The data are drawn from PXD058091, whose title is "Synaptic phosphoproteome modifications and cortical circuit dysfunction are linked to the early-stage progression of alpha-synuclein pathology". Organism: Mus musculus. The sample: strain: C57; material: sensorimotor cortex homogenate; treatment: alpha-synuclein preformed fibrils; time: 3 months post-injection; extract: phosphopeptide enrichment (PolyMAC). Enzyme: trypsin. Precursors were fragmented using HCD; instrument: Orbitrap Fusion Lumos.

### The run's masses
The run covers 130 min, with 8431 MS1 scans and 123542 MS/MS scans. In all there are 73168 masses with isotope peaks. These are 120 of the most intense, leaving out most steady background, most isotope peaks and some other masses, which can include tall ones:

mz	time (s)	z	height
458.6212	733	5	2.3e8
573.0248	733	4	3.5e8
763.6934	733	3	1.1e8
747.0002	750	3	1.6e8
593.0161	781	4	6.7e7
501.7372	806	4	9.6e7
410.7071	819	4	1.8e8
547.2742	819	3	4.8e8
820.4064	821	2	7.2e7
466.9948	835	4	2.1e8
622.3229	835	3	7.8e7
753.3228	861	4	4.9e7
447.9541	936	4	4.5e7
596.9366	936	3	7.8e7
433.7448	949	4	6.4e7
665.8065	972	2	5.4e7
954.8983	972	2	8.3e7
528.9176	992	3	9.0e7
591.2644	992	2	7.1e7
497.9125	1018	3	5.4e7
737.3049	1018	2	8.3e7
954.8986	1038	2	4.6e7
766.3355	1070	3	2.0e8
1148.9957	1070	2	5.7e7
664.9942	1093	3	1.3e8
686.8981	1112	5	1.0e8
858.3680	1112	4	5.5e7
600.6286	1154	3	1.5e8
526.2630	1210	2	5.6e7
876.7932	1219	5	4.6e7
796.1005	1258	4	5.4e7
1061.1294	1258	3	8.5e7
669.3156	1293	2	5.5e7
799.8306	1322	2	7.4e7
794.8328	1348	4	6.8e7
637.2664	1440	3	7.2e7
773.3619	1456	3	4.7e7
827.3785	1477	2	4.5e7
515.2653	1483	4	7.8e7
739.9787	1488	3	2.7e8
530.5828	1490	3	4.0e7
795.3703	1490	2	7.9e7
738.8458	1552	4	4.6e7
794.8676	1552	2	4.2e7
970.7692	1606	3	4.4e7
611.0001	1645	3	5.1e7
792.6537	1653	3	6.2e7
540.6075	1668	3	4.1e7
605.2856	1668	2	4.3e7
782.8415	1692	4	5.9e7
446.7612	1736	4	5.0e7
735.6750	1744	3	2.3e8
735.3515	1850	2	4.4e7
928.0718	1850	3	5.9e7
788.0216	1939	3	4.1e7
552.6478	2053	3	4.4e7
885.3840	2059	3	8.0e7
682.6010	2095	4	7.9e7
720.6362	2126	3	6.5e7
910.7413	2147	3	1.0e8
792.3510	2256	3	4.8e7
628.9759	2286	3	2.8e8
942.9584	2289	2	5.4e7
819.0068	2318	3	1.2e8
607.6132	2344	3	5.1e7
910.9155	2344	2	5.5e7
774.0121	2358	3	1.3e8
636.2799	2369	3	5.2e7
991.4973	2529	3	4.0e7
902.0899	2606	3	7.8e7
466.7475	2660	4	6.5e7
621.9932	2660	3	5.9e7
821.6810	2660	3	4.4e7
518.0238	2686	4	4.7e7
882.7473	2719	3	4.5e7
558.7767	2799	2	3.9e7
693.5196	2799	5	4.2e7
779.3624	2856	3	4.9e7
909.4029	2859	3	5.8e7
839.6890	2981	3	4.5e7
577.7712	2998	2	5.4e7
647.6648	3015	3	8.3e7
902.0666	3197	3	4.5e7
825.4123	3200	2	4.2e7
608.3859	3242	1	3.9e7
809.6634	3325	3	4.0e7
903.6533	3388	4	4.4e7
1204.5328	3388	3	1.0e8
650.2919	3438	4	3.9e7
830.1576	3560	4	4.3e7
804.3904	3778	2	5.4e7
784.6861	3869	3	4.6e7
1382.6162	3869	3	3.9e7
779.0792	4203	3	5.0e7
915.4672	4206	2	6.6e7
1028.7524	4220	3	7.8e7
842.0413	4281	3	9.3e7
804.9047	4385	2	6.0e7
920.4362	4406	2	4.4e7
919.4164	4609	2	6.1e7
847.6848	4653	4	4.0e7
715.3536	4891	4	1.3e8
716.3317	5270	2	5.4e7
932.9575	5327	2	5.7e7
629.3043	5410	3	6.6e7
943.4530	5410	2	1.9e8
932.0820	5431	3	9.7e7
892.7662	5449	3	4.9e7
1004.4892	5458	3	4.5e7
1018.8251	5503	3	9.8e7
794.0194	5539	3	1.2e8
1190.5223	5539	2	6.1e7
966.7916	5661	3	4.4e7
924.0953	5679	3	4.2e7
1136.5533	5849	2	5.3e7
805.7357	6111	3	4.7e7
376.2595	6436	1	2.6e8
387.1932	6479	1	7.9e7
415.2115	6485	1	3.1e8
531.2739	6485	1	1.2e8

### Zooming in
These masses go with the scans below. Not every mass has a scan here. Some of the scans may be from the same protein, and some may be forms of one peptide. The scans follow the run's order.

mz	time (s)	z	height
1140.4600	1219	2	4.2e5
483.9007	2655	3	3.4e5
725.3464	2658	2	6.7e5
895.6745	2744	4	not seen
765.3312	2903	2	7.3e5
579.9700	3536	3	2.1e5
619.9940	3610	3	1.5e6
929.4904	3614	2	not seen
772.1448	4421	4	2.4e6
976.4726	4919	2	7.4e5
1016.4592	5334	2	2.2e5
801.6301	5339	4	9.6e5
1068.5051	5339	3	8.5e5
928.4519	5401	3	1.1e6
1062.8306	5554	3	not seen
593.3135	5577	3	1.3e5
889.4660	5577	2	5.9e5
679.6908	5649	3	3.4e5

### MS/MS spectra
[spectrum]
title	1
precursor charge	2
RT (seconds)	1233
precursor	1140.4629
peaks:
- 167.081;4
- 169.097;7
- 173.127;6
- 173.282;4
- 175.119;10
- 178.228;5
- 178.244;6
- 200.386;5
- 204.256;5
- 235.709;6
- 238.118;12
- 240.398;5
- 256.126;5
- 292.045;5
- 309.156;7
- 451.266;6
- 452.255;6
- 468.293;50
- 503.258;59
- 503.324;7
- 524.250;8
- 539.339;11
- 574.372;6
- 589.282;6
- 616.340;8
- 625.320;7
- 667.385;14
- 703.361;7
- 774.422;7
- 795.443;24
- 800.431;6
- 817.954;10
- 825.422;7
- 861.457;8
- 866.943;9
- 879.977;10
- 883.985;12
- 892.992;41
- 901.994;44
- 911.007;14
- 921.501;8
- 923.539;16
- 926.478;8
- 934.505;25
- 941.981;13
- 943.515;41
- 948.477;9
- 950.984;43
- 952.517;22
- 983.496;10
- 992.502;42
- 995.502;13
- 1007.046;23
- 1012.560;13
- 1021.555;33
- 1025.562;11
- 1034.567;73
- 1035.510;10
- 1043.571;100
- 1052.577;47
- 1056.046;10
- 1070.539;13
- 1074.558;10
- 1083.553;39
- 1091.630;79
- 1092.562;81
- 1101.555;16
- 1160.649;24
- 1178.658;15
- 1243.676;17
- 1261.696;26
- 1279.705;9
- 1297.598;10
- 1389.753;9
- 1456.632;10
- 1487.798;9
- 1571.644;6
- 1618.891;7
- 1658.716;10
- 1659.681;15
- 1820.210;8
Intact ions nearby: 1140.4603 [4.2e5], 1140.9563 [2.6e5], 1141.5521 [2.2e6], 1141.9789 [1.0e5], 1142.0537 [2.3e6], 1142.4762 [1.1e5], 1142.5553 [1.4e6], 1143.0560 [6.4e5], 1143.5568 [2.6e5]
Proposed peptides:
  S[Phospho]QSPAASDC[Carbamidomethyl]SSSSSSASLPSSGR (0.80)
  SQS[Phospho]PAASDC[Carbamidomethyl]SSSSSSASLPSSGR (0.10)
The peaks do not settle the modification site.
Assignments under the best match:
y1+ 175.119
y5+ 503.258
b6-H3PO4+ 524.250
y6+ 616.340
y7+ 703.361
y8+ 774.422
y9+ 861.457
y10+ 948.477
y11+ 1035.510
y15+ 1456.632
y16+ 1571.644
y17+ 1658.716

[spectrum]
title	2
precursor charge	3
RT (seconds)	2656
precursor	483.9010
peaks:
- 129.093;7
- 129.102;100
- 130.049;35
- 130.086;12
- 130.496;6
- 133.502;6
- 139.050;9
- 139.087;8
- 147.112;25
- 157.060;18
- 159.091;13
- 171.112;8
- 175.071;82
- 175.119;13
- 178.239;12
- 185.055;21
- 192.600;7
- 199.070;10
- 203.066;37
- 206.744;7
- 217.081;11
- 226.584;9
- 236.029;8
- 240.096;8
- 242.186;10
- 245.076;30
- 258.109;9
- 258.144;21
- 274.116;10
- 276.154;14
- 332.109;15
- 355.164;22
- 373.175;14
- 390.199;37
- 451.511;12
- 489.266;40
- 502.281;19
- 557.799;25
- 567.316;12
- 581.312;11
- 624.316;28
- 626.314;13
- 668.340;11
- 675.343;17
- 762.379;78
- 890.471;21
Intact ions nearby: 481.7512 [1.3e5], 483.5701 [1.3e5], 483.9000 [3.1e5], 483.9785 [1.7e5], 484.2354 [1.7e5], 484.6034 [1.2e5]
Proposed peptides:
  DSDELKSWVNEK (0.99)
Assignments:
y1-H2O+ 129.102
y1-NH3+ 130.086
y1+ 147.112
Imm-W 159.091
a2+ 175.071
b2-H2O+ 185.055
b2+ 203.066
internal DE-CO 217.081
internal LK 242.186
internal DE 245.076
y2-H2O+ 258.144
internal SW 274.116
y2+ 276.154
internal SDE 332.109
y3-NH3+ 373.175
y3+ 390.199
y4+ 489.266
y8++ 502.281
y9-H2O++ 557.799
y10++ 624.316
y5+ 675.343
y6+ 762.379
y7+ 890.471

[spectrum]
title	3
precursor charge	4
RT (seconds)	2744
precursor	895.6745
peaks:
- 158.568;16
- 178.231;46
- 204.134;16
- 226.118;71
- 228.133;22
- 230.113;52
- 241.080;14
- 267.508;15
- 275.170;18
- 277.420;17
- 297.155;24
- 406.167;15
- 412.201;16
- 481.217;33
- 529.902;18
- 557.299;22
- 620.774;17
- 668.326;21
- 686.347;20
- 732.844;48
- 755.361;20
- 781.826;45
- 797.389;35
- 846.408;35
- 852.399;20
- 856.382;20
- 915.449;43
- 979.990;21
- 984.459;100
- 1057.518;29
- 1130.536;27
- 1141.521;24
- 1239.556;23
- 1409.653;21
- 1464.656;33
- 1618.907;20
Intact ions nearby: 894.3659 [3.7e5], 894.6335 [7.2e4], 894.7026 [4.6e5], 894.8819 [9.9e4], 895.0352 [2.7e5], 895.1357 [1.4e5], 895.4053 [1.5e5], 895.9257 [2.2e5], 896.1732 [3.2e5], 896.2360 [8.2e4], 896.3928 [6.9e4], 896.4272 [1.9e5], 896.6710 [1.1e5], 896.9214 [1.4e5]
Proposed peptides:
  AGPAWMVTRS[Phospho]EGHEEKPLPPAQSQTQEGGPAAGK (0.55)
  AGPAWMVT[Phospho]RSEGHEEKPLPPAQSQTQEGGPAAGK (0.30)
The peaks do not settle the modification site.
Assignments under the best match:
y2+ 204.134
b3+ 226.118
y3+ 275.170
b4+ 297.155
internal GPAW 412.201
y7+ 557.299
y8-H2O+ 668.326
y8+ 686.347
y9-NH3+ 797.389
y10+ 915.449
b18-H3PO4++ 979.990
y12+ 1130.536
y15-NH3+ 1409.653

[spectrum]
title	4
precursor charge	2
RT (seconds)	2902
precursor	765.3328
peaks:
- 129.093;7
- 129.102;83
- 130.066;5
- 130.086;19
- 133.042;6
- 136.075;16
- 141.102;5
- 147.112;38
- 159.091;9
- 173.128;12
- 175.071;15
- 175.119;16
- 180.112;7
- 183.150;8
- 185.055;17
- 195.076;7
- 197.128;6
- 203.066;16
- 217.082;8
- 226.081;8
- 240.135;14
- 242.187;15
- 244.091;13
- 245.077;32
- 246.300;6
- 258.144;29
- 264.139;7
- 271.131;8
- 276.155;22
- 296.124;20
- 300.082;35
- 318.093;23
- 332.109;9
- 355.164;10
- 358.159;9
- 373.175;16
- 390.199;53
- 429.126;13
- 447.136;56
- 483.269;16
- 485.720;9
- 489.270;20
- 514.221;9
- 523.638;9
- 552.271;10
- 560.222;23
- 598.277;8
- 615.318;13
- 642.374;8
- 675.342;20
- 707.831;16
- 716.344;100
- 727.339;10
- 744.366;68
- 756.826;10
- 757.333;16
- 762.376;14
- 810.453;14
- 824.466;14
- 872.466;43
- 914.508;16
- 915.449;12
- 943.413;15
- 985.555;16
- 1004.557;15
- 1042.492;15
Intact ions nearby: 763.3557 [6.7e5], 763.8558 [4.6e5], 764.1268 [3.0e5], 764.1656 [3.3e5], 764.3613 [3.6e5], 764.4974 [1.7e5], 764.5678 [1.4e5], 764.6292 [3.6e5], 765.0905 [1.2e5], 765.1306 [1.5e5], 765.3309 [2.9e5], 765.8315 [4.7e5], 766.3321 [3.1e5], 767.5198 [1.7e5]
Compared with scan 2, this peptide measures about 79.97 Da heavier. Shared peaks include scan 2's b2+, y1+, y2+, y3+, y4+ and y5+.
Proposed peptides:
  DSDELKS[Phospho]WVNEK (0.99)
Assignments:
y1-H2O+ 129.102
y1-NH3+ 130.086
y1+ 147.112
Imm-W 159.091
a2+ 175.071
b2-H2O+ 185.055
b2+ 203.066
internal DE-CO 217.082
internal NE-H2O 226.081
internal LK 242.187
internal NE 244.091
internal DE 245.077
y2-H2O+ 258.144
y2+ 276.155
b3-H2O+ 300.082
b3+ 318.093
internal SDE 332.109
internal DEL 358.159
y3-NH3+ 373.175
y3+ 390.199
b4-H2O+ 429.126
b4+ 447.136
y7++ 485.720
y4+ 489.270
b5+ 560.222
y9-NH3++ 598.277
y10-H3PO4++ 615.318
y5+ 675.342
prec-H3PO4++ 716.344
y6-H3PO4+ 744.366
prec-NH3++ 756.826
b7-H3PO4+ 757.333
y7-H3PO4+ 872.466
b8-H3PO4+ 943.413
y8-H3PO4+ 985.555
b9-H3PO4+ 1042.492

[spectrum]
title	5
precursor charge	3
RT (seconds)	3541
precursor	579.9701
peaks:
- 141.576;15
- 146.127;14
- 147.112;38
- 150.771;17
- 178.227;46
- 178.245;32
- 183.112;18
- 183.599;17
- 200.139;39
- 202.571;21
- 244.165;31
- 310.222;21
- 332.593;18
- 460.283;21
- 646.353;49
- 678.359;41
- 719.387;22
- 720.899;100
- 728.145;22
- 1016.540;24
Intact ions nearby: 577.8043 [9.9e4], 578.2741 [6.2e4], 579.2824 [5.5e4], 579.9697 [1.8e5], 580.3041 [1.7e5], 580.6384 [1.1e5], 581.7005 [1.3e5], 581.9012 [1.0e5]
Proposed peptides:
  AKLS[Phospho]ELNQKWEALK (0.90)
Assignments:
y1+ 147.112
b2-NH3+ 183.112
b2+ 200.139
y4+ 460.283
y5+ 646.353
y12-H3PO4++ 720.899
y8+ 1016.540

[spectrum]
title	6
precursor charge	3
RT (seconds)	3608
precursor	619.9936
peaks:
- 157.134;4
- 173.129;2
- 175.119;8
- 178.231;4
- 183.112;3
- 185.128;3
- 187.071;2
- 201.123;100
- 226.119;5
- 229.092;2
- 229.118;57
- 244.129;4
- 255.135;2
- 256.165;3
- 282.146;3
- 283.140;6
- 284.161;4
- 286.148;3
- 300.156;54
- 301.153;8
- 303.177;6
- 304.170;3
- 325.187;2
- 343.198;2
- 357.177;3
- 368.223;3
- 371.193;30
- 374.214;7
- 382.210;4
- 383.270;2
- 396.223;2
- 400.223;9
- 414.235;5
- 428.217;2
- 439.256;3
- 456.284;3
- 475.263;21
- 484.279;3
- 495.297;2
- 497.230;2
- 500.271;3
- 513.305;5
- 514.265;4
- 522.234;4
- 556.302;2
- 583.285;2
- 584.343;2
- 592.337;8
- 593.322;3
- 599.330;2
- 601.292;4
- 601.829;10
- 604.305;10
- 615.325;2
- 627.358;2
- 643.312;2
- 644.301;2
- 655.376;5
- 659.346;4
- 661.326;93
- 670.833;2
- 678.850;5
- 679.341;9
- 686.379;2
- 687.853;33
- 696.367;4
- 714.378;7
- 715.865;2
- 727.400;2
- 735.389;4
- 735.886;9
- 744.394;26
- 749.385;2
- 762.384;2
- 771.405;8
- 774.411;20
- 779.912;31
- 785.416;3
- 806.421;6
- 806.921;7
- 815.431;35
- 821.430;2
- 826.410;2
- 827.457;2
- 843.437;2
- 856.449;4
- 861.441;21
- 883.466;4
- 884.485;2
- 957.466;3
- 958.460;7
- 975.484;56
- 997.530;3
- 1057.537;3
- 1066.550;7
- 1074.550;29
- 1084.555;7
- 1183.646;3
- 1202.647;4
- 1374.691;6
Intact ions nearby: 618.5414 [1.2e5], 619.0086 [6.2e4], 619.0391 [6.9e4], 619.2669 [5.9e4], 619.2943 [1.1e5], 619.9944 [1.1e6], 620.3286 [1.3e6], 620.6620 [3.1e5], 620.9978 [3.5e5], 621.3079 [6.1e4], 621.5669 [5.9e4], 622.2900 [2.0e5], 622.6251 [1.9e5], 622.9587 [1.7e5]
Proposed peptides:
  DLAALGDKVNSLGETAQR (0.99)
Assignments:
internal LA-CO 157.134
y1+ 175.119
internal LA 185.128
internal GE 187.071
a2+ 201.123
b2+ 229.118
internal DK 244.129
internal LAA 256.165
b3-H2O+ 282.146
y2-NH3+ 286.148
b3+ 300.156
y2+ 303.177
a4+ 343.198
internal ALGD 357.177
b4+ 371.193
y3+ 374.214
internal LGDK 414.235
a5+ 456.284
y4+ 475.263
b5+ 484.279
b12++ 599.330
y11++ 601.829
y5+ 604.305
y6-H2O+ 643.312
y6-NH3+ 644.301
y12++ 659.346
y6+ 661.326
y13-H2O++ 678.850
y13-NH3++ 679.341
y13++ 687.853
y14-H2O++ 735.389
y14-NH3++ 735.886
y14++ 744.394
y15-NH3++ 771.405
y7+ 774.411
y15++ 779.912
y16-H2O++ 806.421
y16-NH3++ 806.921
y16++ 815.431
y8-H2O+ 843.437
y8+ 861.441
y9-H2O+ 957.466
y9-NH3+ 958.460
y9+ 975.484
b10+ 997.530
b11-H2O+ 1066.550
y10+ 1074.550
b11+ 1084.555
y11+ 1202.647
y13+ 1374.691

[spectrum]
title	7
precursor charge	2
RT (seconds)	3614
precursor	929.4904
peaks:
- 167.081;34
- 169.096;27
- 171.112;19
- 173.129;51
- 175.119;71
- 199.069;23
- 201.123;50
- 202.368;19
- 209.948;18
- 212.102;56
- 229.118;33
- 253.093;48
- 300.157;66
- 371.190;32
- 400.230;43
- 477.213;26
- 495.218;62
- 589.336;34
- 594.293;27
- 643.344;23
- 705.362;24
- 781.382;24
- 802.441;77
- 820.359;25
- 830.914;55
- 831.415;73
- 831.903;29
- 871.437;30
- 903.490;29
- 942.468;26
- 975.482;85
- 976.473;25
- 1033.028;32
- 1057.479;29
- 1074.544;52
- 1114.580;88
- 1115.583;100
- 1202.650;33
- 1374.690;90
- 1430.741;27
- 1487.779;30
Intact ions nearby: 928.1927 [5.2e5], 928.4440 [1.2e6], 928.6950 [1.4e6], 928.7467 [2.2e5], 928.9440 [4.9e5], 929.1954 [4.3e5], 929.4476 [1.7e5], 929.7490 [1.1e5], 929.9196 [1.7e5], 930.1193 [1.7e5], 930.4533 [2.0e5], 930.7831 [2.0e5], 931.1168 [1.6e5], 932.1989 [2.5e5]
Same neutral mass as scan 6, in a different charge state and at about the same time. Recurring here: scan 6's b2+, b3+, b4+, y1+, y9+, y10+, y11+ and y13+.
Proposed peptides:
  DLAALGDKVNSLGETAQR (0.90)
Assignments:
y1+ 175.119
a2+ 201.123
b2+ 229.118
b3+ 300.157
b4+ 371.190
y9+ 975.482
y10+ 1074.544
y11+ 1202.650
y13+ 1374.690
y14+ 1487.779

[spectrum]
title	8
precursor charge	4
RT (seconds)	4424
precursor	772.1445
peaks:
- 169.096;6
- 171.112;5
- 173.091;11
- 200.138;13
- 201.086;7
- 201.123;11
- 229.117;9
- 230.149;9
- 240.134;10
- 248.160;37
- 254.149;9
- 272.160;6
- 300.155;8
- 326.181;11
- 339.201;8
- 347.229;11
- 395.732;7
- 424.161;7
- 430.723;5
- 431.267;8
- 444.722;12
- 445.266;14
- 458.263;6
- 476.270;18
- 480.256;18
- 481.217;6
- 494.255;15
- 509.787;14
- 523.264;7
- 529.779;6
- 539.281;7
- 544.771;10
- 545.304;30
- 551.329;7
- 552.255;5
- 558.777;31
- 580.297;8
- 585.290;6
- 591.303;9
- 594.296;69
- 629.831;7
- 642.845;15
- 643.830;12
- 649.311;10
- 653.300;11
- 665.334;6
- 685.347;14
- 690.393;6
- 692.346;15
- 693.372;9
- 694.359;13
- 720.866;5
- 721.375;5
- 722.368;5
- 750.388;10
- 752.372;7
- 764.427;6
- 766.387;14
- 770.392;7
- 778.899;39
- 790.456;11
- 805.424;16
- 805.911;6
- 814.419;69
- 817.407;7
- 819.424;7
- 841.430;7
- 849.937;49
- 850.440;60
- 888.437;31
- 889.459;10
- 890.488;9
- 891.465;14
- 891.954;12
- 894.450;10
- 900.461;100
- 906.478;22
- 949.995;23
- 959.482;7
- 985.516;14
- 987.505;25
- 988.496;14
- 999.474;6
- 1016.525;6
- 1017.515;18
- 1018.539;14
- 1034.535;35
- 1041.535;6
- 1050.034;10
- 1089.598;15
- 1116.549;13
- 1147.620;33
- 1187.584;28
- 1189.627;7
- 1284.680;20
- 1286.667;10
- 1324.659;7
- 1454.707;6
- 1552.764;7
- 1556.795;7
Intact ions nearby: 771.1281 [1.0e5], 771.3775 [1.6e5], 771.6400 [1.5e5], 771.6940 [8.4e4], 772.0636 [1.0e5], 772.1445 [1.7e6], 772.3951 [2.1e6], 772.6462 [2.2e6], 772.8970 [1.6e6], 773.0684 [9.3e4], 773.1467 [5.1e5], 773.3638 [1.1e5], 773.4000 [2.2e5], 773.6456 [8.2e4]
Proposed peptides:
  AKGS[Phospho]PKPAAVEAVTAAGSQHIQTLTDEVTK (0.99)
Assignments:
internal PA 169.096
internal AV 171.112
internal TA 173.091
b2+ 200.138
internal EA 201.086
internal VT 201.123
internal VE 229.117
y2-H2O+ 230.149
b3-NH3+ 240.134
y2+ 248.160
internal AVT-H2O 254.149
internal AVT 272.160
internal AVE 300.155
b4-H3PO4+ 326.181
internal PAAV 339.201
y3+ 347.229
b9-H3PO4++ 395.732
b4+ 424.161
b9++ 444.722
b10-H3PO4++ 445.266
y4-H2O+ 458.263
y4+ 476.270
internal HIQT 480.256
b10++ 494.255
b11-H3PO4++ 509.787
internal PAAVEA 539.281
b12-H3PO4++ 545.304
b6-H3PO4+ 551.329
b11++ 558.777
b12-H2O++ 585.290
y5+ 591.303
b12++ 594.296
y11++ 642.845
b13++ 643.830
b6+ 649.311
b14-H2O++ 685.347
y6+ 692.346
b14++ 694.359
b15-H2O++ 720.866
y13++ 750.388
y14-NH3++ 770.392
y14++ 778.899
b9-H3PO4+ 790.456
y7+ 805.424
y15-NH3++ 805.911
y15++ 814.419
b8+ 817.407
y16-NH3++ 841.430
y16++ 849.937
y16++ isotope 850.440
b9+ 888.437
y8-NH3+ 889.459
y17-H2O++ 891.465
y17-NH3++ 891.954
y17++ 900.461
y8+ 906.478
y18++ 949.995
y19++ 985.516
b10+ 987.505
y9-H2O+ 1016.525
y9-NH3+ 1017.515
y9+ 1034.535
y20++ 1050.034
b12-H3PO4+ 1089.598
b11+ 1116.549
y10+ 1147.620
b12+ 1187.584
y11+ 1284.680
y14+ 1556.795

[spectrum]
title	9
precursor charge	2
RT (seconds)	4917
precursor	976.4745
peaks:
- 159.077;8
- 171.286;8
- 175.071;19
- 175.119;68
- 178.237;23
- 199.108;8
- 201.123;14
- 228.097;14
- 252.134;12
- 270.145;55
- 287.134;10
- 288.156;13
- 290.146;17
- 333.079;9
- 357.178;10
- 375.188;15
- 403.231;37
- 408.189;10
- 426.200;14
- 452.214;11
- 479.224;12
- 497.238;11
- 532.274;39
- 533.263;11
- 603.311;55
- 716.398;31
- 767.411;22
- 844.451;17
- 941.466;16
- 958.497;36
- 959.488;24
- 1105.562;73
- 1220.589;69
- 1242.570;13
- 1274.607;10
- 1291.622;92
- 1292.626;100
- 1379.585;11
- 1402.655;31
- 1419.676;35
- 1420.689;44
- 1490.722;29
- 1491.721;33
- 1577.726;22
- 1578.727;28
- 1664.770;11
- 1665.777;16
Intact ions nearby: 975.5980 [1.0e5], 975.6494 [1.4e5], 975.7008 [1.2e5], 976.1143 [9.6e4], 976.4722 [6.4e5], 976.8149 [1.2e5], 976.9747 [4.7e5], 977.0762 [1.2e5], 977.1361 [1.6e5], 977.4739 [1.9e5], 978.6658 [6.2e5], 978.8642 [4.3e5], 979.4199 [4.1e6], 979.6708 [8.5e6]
Proposed peptides:
  SSLSSAQADFNQLAELDR (0.99)
Assignments:
internal SA 159.077
b2+ 175.071
y1+ 175.119
internal SL 201.123
b3-H2O+ 270.145
internal SAQ 287.134
b3+ 288.156
y2+ 290.146
b4-H2O+ 357.178
b4+ 375.188
y3+ 403.231
y4+ 532.274
b6+ 533.263
y5+ 603.311
y6+ 716.398
y7+ 844.451
y8-NH3+ 941.466
y8+ 958.497
y9+ 1105.562
y10+ 1220.589
y11-NH3+ 1274.607
y11+ 1291.622
y11+ isotope 1292.626
b14-H2O+ 1402.655
y12+ 1419.676
b14+ 1420.689
y13+ 1490.722
y13+ isotope 1491.721
y15+ 1664.770
y15+ isotope 1665.777

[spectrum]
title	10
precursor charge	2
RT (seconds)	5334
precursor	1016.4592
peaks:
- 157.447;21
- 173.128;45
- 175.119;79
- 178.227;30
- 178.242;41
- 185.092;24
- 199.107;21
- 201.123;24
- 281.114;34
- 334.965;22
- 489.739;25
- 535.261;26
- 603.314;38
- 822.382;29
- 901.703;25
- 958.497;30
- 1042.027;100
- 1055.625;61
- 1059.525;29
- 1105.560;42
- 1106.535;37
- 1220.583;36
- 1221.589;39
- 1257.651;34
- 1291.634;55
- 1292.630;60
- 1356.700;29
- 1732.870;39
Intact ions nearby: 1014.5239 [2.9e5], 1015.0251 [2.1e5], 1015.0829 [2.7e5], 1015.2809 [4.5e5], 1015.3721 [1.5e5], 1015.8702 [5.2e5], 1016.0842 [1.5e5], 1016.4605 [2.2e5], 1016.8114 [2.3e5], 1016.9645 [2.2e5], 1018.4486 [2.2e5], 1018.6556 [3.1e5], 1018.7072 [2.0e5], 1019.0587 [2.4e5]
Proposed peptides:
  SSLSS[Phospho]AQADFNQLAELDR (0.25)
  S[Phospho]SLSSAQADFNQLAELDR (0.25)
  SSLS[Phospho]SAQADFNQLAELDR (0.25)
  SS[Phospho]LSSAQADFNQLAELDR (0.10)
The peaks do not settle the modification site.
Assignments under the best match:
y1+ 175.119
y5+ 603.314
y8+ 958.497
y9+ 1105.560
y10+ 1220.583
y10+ isotope 1221.589
y11+ 1291.634
y11+ isotope 1292.630

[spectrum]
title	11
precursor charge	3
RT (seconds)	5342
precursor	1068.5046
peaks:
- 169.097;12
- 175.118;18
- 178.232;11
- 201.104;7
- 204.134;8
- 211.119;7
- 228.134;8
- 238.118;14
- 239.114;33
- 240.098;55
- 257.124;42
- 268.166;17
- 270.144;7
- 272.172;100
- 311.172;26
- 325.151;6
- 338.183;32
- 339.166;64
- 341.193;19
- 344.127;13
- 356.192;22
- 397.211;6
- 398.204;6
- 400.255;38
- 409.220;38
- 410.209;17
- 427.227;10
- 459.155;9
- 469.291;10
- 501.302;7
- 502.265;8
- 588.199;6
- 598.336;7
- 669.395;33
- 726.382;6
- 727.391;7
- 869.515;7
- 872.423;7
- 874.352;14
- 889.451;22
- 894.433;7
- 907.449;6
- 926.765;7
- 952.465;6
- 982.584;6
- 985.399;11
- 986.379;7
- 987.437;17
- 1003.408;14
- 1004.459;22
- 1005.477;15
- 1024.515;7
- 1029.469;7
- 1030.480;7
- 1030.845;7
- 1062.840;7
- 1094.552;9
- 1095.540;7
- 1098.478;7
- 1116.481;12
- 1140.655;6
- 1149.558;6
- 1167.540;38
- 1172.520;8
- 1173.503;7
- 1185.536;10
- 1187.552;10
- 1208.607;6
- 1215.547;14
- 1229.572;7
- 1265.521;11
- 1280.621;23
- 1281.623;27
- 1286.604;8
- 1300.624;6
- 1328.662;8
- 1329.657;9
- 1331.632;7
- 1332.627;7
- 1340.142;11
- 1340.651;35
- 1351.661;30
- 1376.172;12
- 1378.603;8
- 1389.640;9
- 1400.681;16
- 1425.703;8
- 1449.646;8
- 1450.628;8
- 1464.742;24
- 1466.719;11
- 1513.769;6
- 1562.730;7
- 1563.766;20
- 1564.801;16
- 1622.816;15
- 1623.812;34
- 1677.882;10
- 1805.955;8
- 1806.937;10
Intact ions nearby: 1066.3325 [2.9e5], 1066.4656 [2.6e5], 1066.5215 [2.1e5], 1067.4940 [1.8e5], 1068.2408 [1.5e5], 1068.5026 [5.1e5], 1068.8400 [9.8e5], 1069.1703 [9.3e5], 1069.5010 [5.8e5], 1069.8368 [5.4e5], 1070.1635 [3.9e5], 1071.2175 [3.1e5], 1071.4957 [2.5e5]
Proposed peptides:
  QQVAPMDDETGKELVLALYDYQEKS[Phospho]PR (0.99)
Assignments:
internal AP 169.097
y1+ 175.118
internal QV 228.134
b2-H2O+ 239.114
b2-NH3+ 240.098
b2+ 257.124
internal VAP 268.166
y2+ 272.172
b3-H2O+ 338.183
b3-NH3+ 339.166
y3-H3PO4+ 341.193
internal PMD 344.127
b3+ 356.192
b4-H2O+ 409.220
b4-NH3+ 410.209
b4+ 427.227
internal PMDD 459.155
y4-H3PO4+ 469.291
internal PMDDE 588.199
y5-H3PO4+ 598.336
y6-H3PO4+ 726.382
y7-H3PO4+ 889.451
y15++ 952.465
y7+ 987.437
prec-NH3+++ 1062.840
y18++ 1095.540
y9-H3PO4+ 1167.540
y9+ 1265.521
y10-H3PO4+ 1280.621
y10-H3PO4+ isotope 1281.623
y23-H3PO4++ 1340.142
y11-H3PO4+ 1351.661
y10+ 1378.603
y11+ 1449.646
y12-H3PO4+ 1464.742
y12+ 1562.730
y15-H3PO4+ 1805.955

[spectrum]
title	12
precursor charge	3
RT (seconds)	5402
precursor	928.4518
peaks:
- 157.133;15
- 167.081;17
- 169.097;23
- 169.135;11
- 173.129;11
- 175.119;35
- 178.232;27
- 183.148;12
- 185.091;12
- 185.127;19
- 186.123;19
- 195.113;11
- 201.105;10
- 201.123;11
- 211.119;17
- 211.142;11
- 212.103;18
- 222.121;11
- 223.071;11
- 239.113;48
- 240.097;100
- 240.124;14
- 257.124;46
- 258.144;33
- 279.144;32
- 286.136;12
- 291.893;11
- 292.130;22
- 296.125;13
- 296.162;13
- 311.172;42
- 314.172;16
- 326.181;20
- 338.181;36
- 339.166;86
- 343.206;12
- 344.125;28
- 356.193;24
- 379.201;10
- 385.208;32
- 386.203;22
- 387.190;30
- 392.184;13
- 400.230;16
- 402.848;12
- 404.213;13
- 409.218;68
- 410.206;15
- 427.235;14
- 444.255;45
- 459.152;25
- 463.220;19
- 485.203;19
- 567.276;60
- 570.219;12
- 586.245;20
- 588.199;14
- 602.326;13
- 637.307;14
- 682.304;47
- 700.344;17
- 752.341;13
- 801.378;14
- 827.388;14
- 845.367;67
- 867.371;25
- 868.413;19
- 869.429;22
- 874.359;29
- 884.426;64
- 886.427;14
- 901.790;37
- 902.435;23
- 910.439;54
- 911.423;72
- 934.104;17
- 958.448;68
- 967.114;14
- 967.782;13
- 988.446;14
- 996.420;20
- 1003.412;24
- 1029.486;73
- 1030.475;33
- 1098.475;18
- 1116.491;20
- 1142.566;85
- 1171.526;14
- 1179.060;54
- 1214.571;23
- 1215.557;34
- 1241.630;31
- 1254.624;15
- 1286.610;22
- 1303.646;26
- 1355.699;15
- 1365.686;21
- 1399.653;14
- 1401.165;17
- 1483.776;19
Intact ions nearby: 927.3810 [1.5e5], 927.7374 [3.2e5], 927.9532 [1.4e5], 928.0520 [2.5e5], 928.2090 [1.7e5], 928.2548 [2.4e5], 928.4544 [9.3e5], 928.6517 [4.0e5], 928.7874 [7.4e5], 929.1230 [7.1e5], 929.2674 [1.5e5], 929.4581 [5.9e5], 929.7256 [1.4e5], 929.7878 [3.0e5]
Against scan 11, the neutral mass is about 420.16 Da lighter. The peaks in common include scan 11's b2+, b3+ and b4+. Moved by the same mass: scan 11's y7+ to 567.276 (y4+ here), y9+ to 845.367 (y6+ here), y10+ to 958.448 (y7+ here), y11+ to 1029.486 (y8+ here), y12+ to 1142.566 (y9+ here).
Proposed peptides:
  QQVAPMDDETGKELVLALYDYQEK (0.99)
Assignments:
internal LA-CO 157.133
internal AP 169.097
internal LA 185.127
internal GK 186.123
b2-H2O+ 239.113
b2-NH3+ 240.097
b2+ 257.124
y2-H2O+ 258.144
internal YQ 292.130
b3-H2O+ 338.181
b3-NH3+ 339.166
internal PMD 344.125
b3+ 356.193
y3-H2O+ 386.203
y3-NH3+ 387.190
internal LYD 392.184
y3+ 404.213
b4-H2O+ 409.218
b4-NH3+ 410.206
b4+ 427.235
internal PMDD 459.152
internal ALYD 463.220
y4+ 567.276
internal YDYQ 570.219
internal PMDDE 588.199
b6-H2O+ 637.307
y5+ 682.304
b7-H2O+ 752.341
y6+ 845.367
b8-H2O+ 867.371
b16-NH3++ 869.429
y7+ 958.448
b9-H2O+ 996.420
y8+ 1029.486
y9+ 1142.566
y20++ 1179.060
y21++ 1214.571
y10+ 1241.630
y12+ 1483.776

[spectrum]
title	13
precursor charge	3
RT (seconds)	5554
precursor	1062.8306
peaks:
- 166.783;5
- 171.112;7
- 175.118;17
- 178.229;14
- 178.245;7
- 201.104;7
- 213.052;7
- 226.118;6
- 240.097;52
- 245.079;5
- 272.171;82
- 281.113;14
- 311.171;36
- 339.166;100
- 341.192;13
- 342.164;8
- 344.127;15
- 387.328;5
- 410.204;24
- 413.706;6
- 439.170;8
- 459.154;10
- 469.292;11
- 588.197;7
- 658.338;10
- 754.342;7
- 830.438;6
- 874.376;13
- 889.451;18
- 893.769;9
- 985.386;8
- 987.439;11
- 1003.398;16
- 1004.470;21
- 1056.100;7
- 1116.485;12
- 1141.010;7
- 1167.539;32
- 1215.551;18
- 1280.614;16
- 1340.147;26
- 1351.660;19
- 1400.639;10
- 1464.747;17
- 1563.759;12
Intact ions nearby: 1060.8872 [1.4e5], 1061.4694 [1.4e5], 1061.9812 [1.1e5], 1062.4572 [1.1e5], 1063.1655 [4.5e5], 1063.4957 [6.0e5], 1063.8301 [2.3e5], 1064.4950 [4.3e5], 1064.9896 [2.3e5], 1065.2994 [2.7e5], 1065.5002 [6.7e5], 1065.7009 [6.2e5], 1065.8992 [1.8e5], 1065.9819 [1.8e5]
Against scan 11, the neutral mass is about 17.02 Da lighter. Shared peaks include scan 11's y1+ and y2+. Shifted by that mass: scan 11's b2+ to 240.097, b3+ to 339.166, b4+ to 410.204.
Proposed peptides:
  [Gln->pyro-Glu]-QQVAPMDDETGKELVLALYDYQEKS[Phospho]PR (0.99)
Assignments:
internal VA 171.112
y1+ 175.118
b2+ 240.097
y2+ 272.171
a3+ 311.171
b3+ 339.166
y3-H3PO4+ 341.192
internal PMD 344.127
b4+ 410.204
y3+ 439.170
internal PMDD 459.154
y4-H3PO4+ 469.292
internal PMDDE 588.197
b14-H2O++ 754.342
y7-H3PO4+ 889.451
y8-H3PO4+ 1004.470
y9-H3PO4+ 1167.539
y10-H3PO4+ 1280.614
y23-H3PO4++ 1340.147
y11-H3PO4+ 1351.660
y12-H3PO4+ 1464.747

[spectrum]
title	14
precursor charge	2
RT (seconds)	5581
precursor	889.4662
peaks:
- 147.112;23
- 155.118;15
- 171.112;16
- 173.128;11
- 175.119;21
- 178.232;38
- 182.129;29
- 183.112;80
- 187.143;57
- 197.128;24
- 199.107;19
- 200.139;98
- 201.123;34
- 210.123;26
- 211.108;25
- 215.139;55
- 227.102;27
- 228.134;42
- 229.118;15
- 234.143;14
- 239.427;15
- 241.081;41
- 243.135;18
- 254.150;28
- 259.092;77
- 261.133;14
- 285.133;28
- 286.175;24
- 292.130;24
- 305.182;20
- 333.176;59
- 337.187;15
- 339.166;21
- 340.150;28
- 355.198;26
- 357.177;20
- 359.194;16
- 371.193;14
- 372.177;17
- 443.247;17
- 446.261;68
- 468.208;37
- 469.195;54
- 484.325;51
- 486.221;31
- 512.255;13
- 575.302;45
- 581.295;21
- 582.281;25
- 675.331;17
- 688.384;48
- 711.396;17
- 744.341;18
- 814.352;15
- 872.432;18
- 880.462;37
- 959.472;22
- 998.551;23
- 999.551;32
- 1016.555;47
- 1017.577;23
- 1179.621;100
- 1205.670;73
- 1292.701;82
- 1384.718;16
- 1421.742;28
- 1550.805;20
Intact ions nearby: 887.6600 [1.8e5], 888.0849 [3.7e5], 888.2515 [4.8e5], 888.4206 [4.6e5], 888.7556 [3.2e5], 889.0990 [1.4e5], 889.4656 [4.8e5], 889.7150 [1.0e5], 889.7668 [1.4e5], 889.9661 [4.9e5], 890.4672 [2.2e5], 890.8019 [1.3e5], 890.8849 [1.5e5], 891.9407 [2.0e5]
Proposed peptides:
  QVEELYQSLLELGEK (0.99)
Assignments:
y1+ 147.112
internal LG 171.112
internal SL-CO 173.128
internal SL-H2O 183.112
a2+ 200.139
internal SL 201.123
b2-H2O+ 210.123
b2-NH3+ 211.108
internal EL-CO 215.139
b2+ 228.134
internal VE 229.118
internal EE-H2O 241.081
internal EL 243.135
internal EE 259.092
internal YQ 292.130
y3+ 333.176
b3-H2O+ 339.166
b3-NH3+ 340.150
b3+ 357.177
internal EEL 372.177
internal SLLE 443.247
y4+ 446.261
b4-H2O+ 468.208
b4-NH3+ 469.195
b4+ 486.221
y5+ 575.302
b5-H2O+ 581.295
b5-NH3+ 582.281
y6+ 688.384
prec-H2O++ 880.462
y9-H2O+ 998.551
y9-NH3+ 999.551
y9+ 1016.555
y10+ 1179.621
y11+ 1292.701
y12+ 1421.742
y13+ 1550.805

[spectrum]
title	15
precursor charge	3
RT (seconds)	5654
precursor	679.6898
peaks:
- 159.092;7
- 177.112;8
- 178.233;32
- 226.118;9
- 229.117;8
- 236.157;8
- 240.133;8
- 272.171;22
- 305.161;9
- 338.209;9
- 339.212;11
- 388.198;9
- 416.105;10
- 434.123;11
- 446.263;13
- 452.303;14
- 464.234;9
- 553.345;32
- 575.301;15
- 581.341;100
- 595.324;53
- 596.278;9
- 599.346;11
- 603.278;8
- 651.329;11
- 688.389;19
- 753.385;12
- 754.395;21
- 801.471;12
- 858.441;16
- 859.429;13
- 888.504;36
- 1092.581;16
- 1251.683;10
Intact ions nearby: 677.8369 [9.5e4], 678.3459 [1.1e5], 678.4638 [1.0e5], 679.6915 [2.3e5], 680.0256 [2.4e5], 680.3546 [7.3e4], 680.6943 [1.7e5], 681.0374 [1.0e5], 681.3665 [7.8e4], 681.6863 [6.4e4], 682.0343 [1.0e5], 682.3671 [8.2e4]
Relative to scan 14, the neutral mass is about 259.13 Da heavier. Recurring here: scan 14's y4+, y5+ and y6+.
Proposed peptides:
  MKQVEELYQSLLELGEK (0.90)
Assignments:
b3+ 388.198
y4+ 446.263
y5+ 575.301
y6+ 688.389
y7+ 801.471
b7+ 858.441
y8+ 888.504

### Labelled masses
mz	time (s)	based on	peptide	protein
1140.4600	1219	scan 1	S[Phospho]QSPAASDC[Carbamidomethyl]SSSSSSASLPSSGR (site uncertain)	Bag3
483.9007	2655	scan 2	DSDELKSWVNEK	Sptan1
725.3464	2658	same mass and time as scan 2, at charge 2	DSDELKSWVNEK	Sptan1
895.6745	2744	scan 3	AGPAWMVTRS[Phospho]EGHEEKPLPPAQSQTQEGGPAAGK (site uncertain)	Map6
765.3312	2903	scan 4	DSDELKS[Phospho]WVNEK	Sptan1
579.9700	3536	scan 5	AKLS[Phospho]ELNQKWEALK	Sptan1
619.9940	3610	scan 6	DLAALGDKVNSLGETAQR	Sptan1
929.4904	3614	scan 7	DLAALGDKVNSLGETAQR	Sptan1
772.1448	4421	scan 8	AKGS[Phospho]PKPAAVEAVTAAGSQHIQTLTDEVTK	Mars1
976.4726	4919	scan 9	SSLSSAQADFNQLAELDR	Sptan1
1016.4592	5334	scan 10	SSLSS[Phospho]AQADFNQLAELDR (site uncertain)	Sptan1
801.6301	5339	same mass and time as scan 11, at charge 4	QQVAPMDDETGKELVLALYDYQEKS[Phospho]PR	Sptan1
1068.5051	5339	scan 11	QQVAPMDDETGKELVLALYDYQEKS[Phospho]PR	Sptan1
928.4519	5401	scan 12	QQVAPMDDETGKELVLALYDYQEK	Sptan1
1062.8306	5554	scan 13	[Gln->pyro-Glu]-QQVAPMDDETGKELVLALYDYQEKS[Phospho]PR	Sptan1
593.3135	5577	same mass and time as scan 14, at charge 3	QVEELYQSLLELGEK	Sptan1
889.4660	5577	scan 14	QVEELYQSLLELGEK	Sptan1
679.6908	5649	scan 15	MKQVEELYQSLLELGEK	Sptan1

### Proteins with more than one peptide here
- Scans 2, 4, 5, 6, 7, 9, 10, 11, 12, 13, 14 and 15: 8 peptides of Spectrin alpha chain, non-erythrocytic 1 (Sptan1, P16546). These scans cover residues 581-592, 863-876, 958-984, 1066-1082, 1281-1298 and 2138-2155 of its 2472 residues.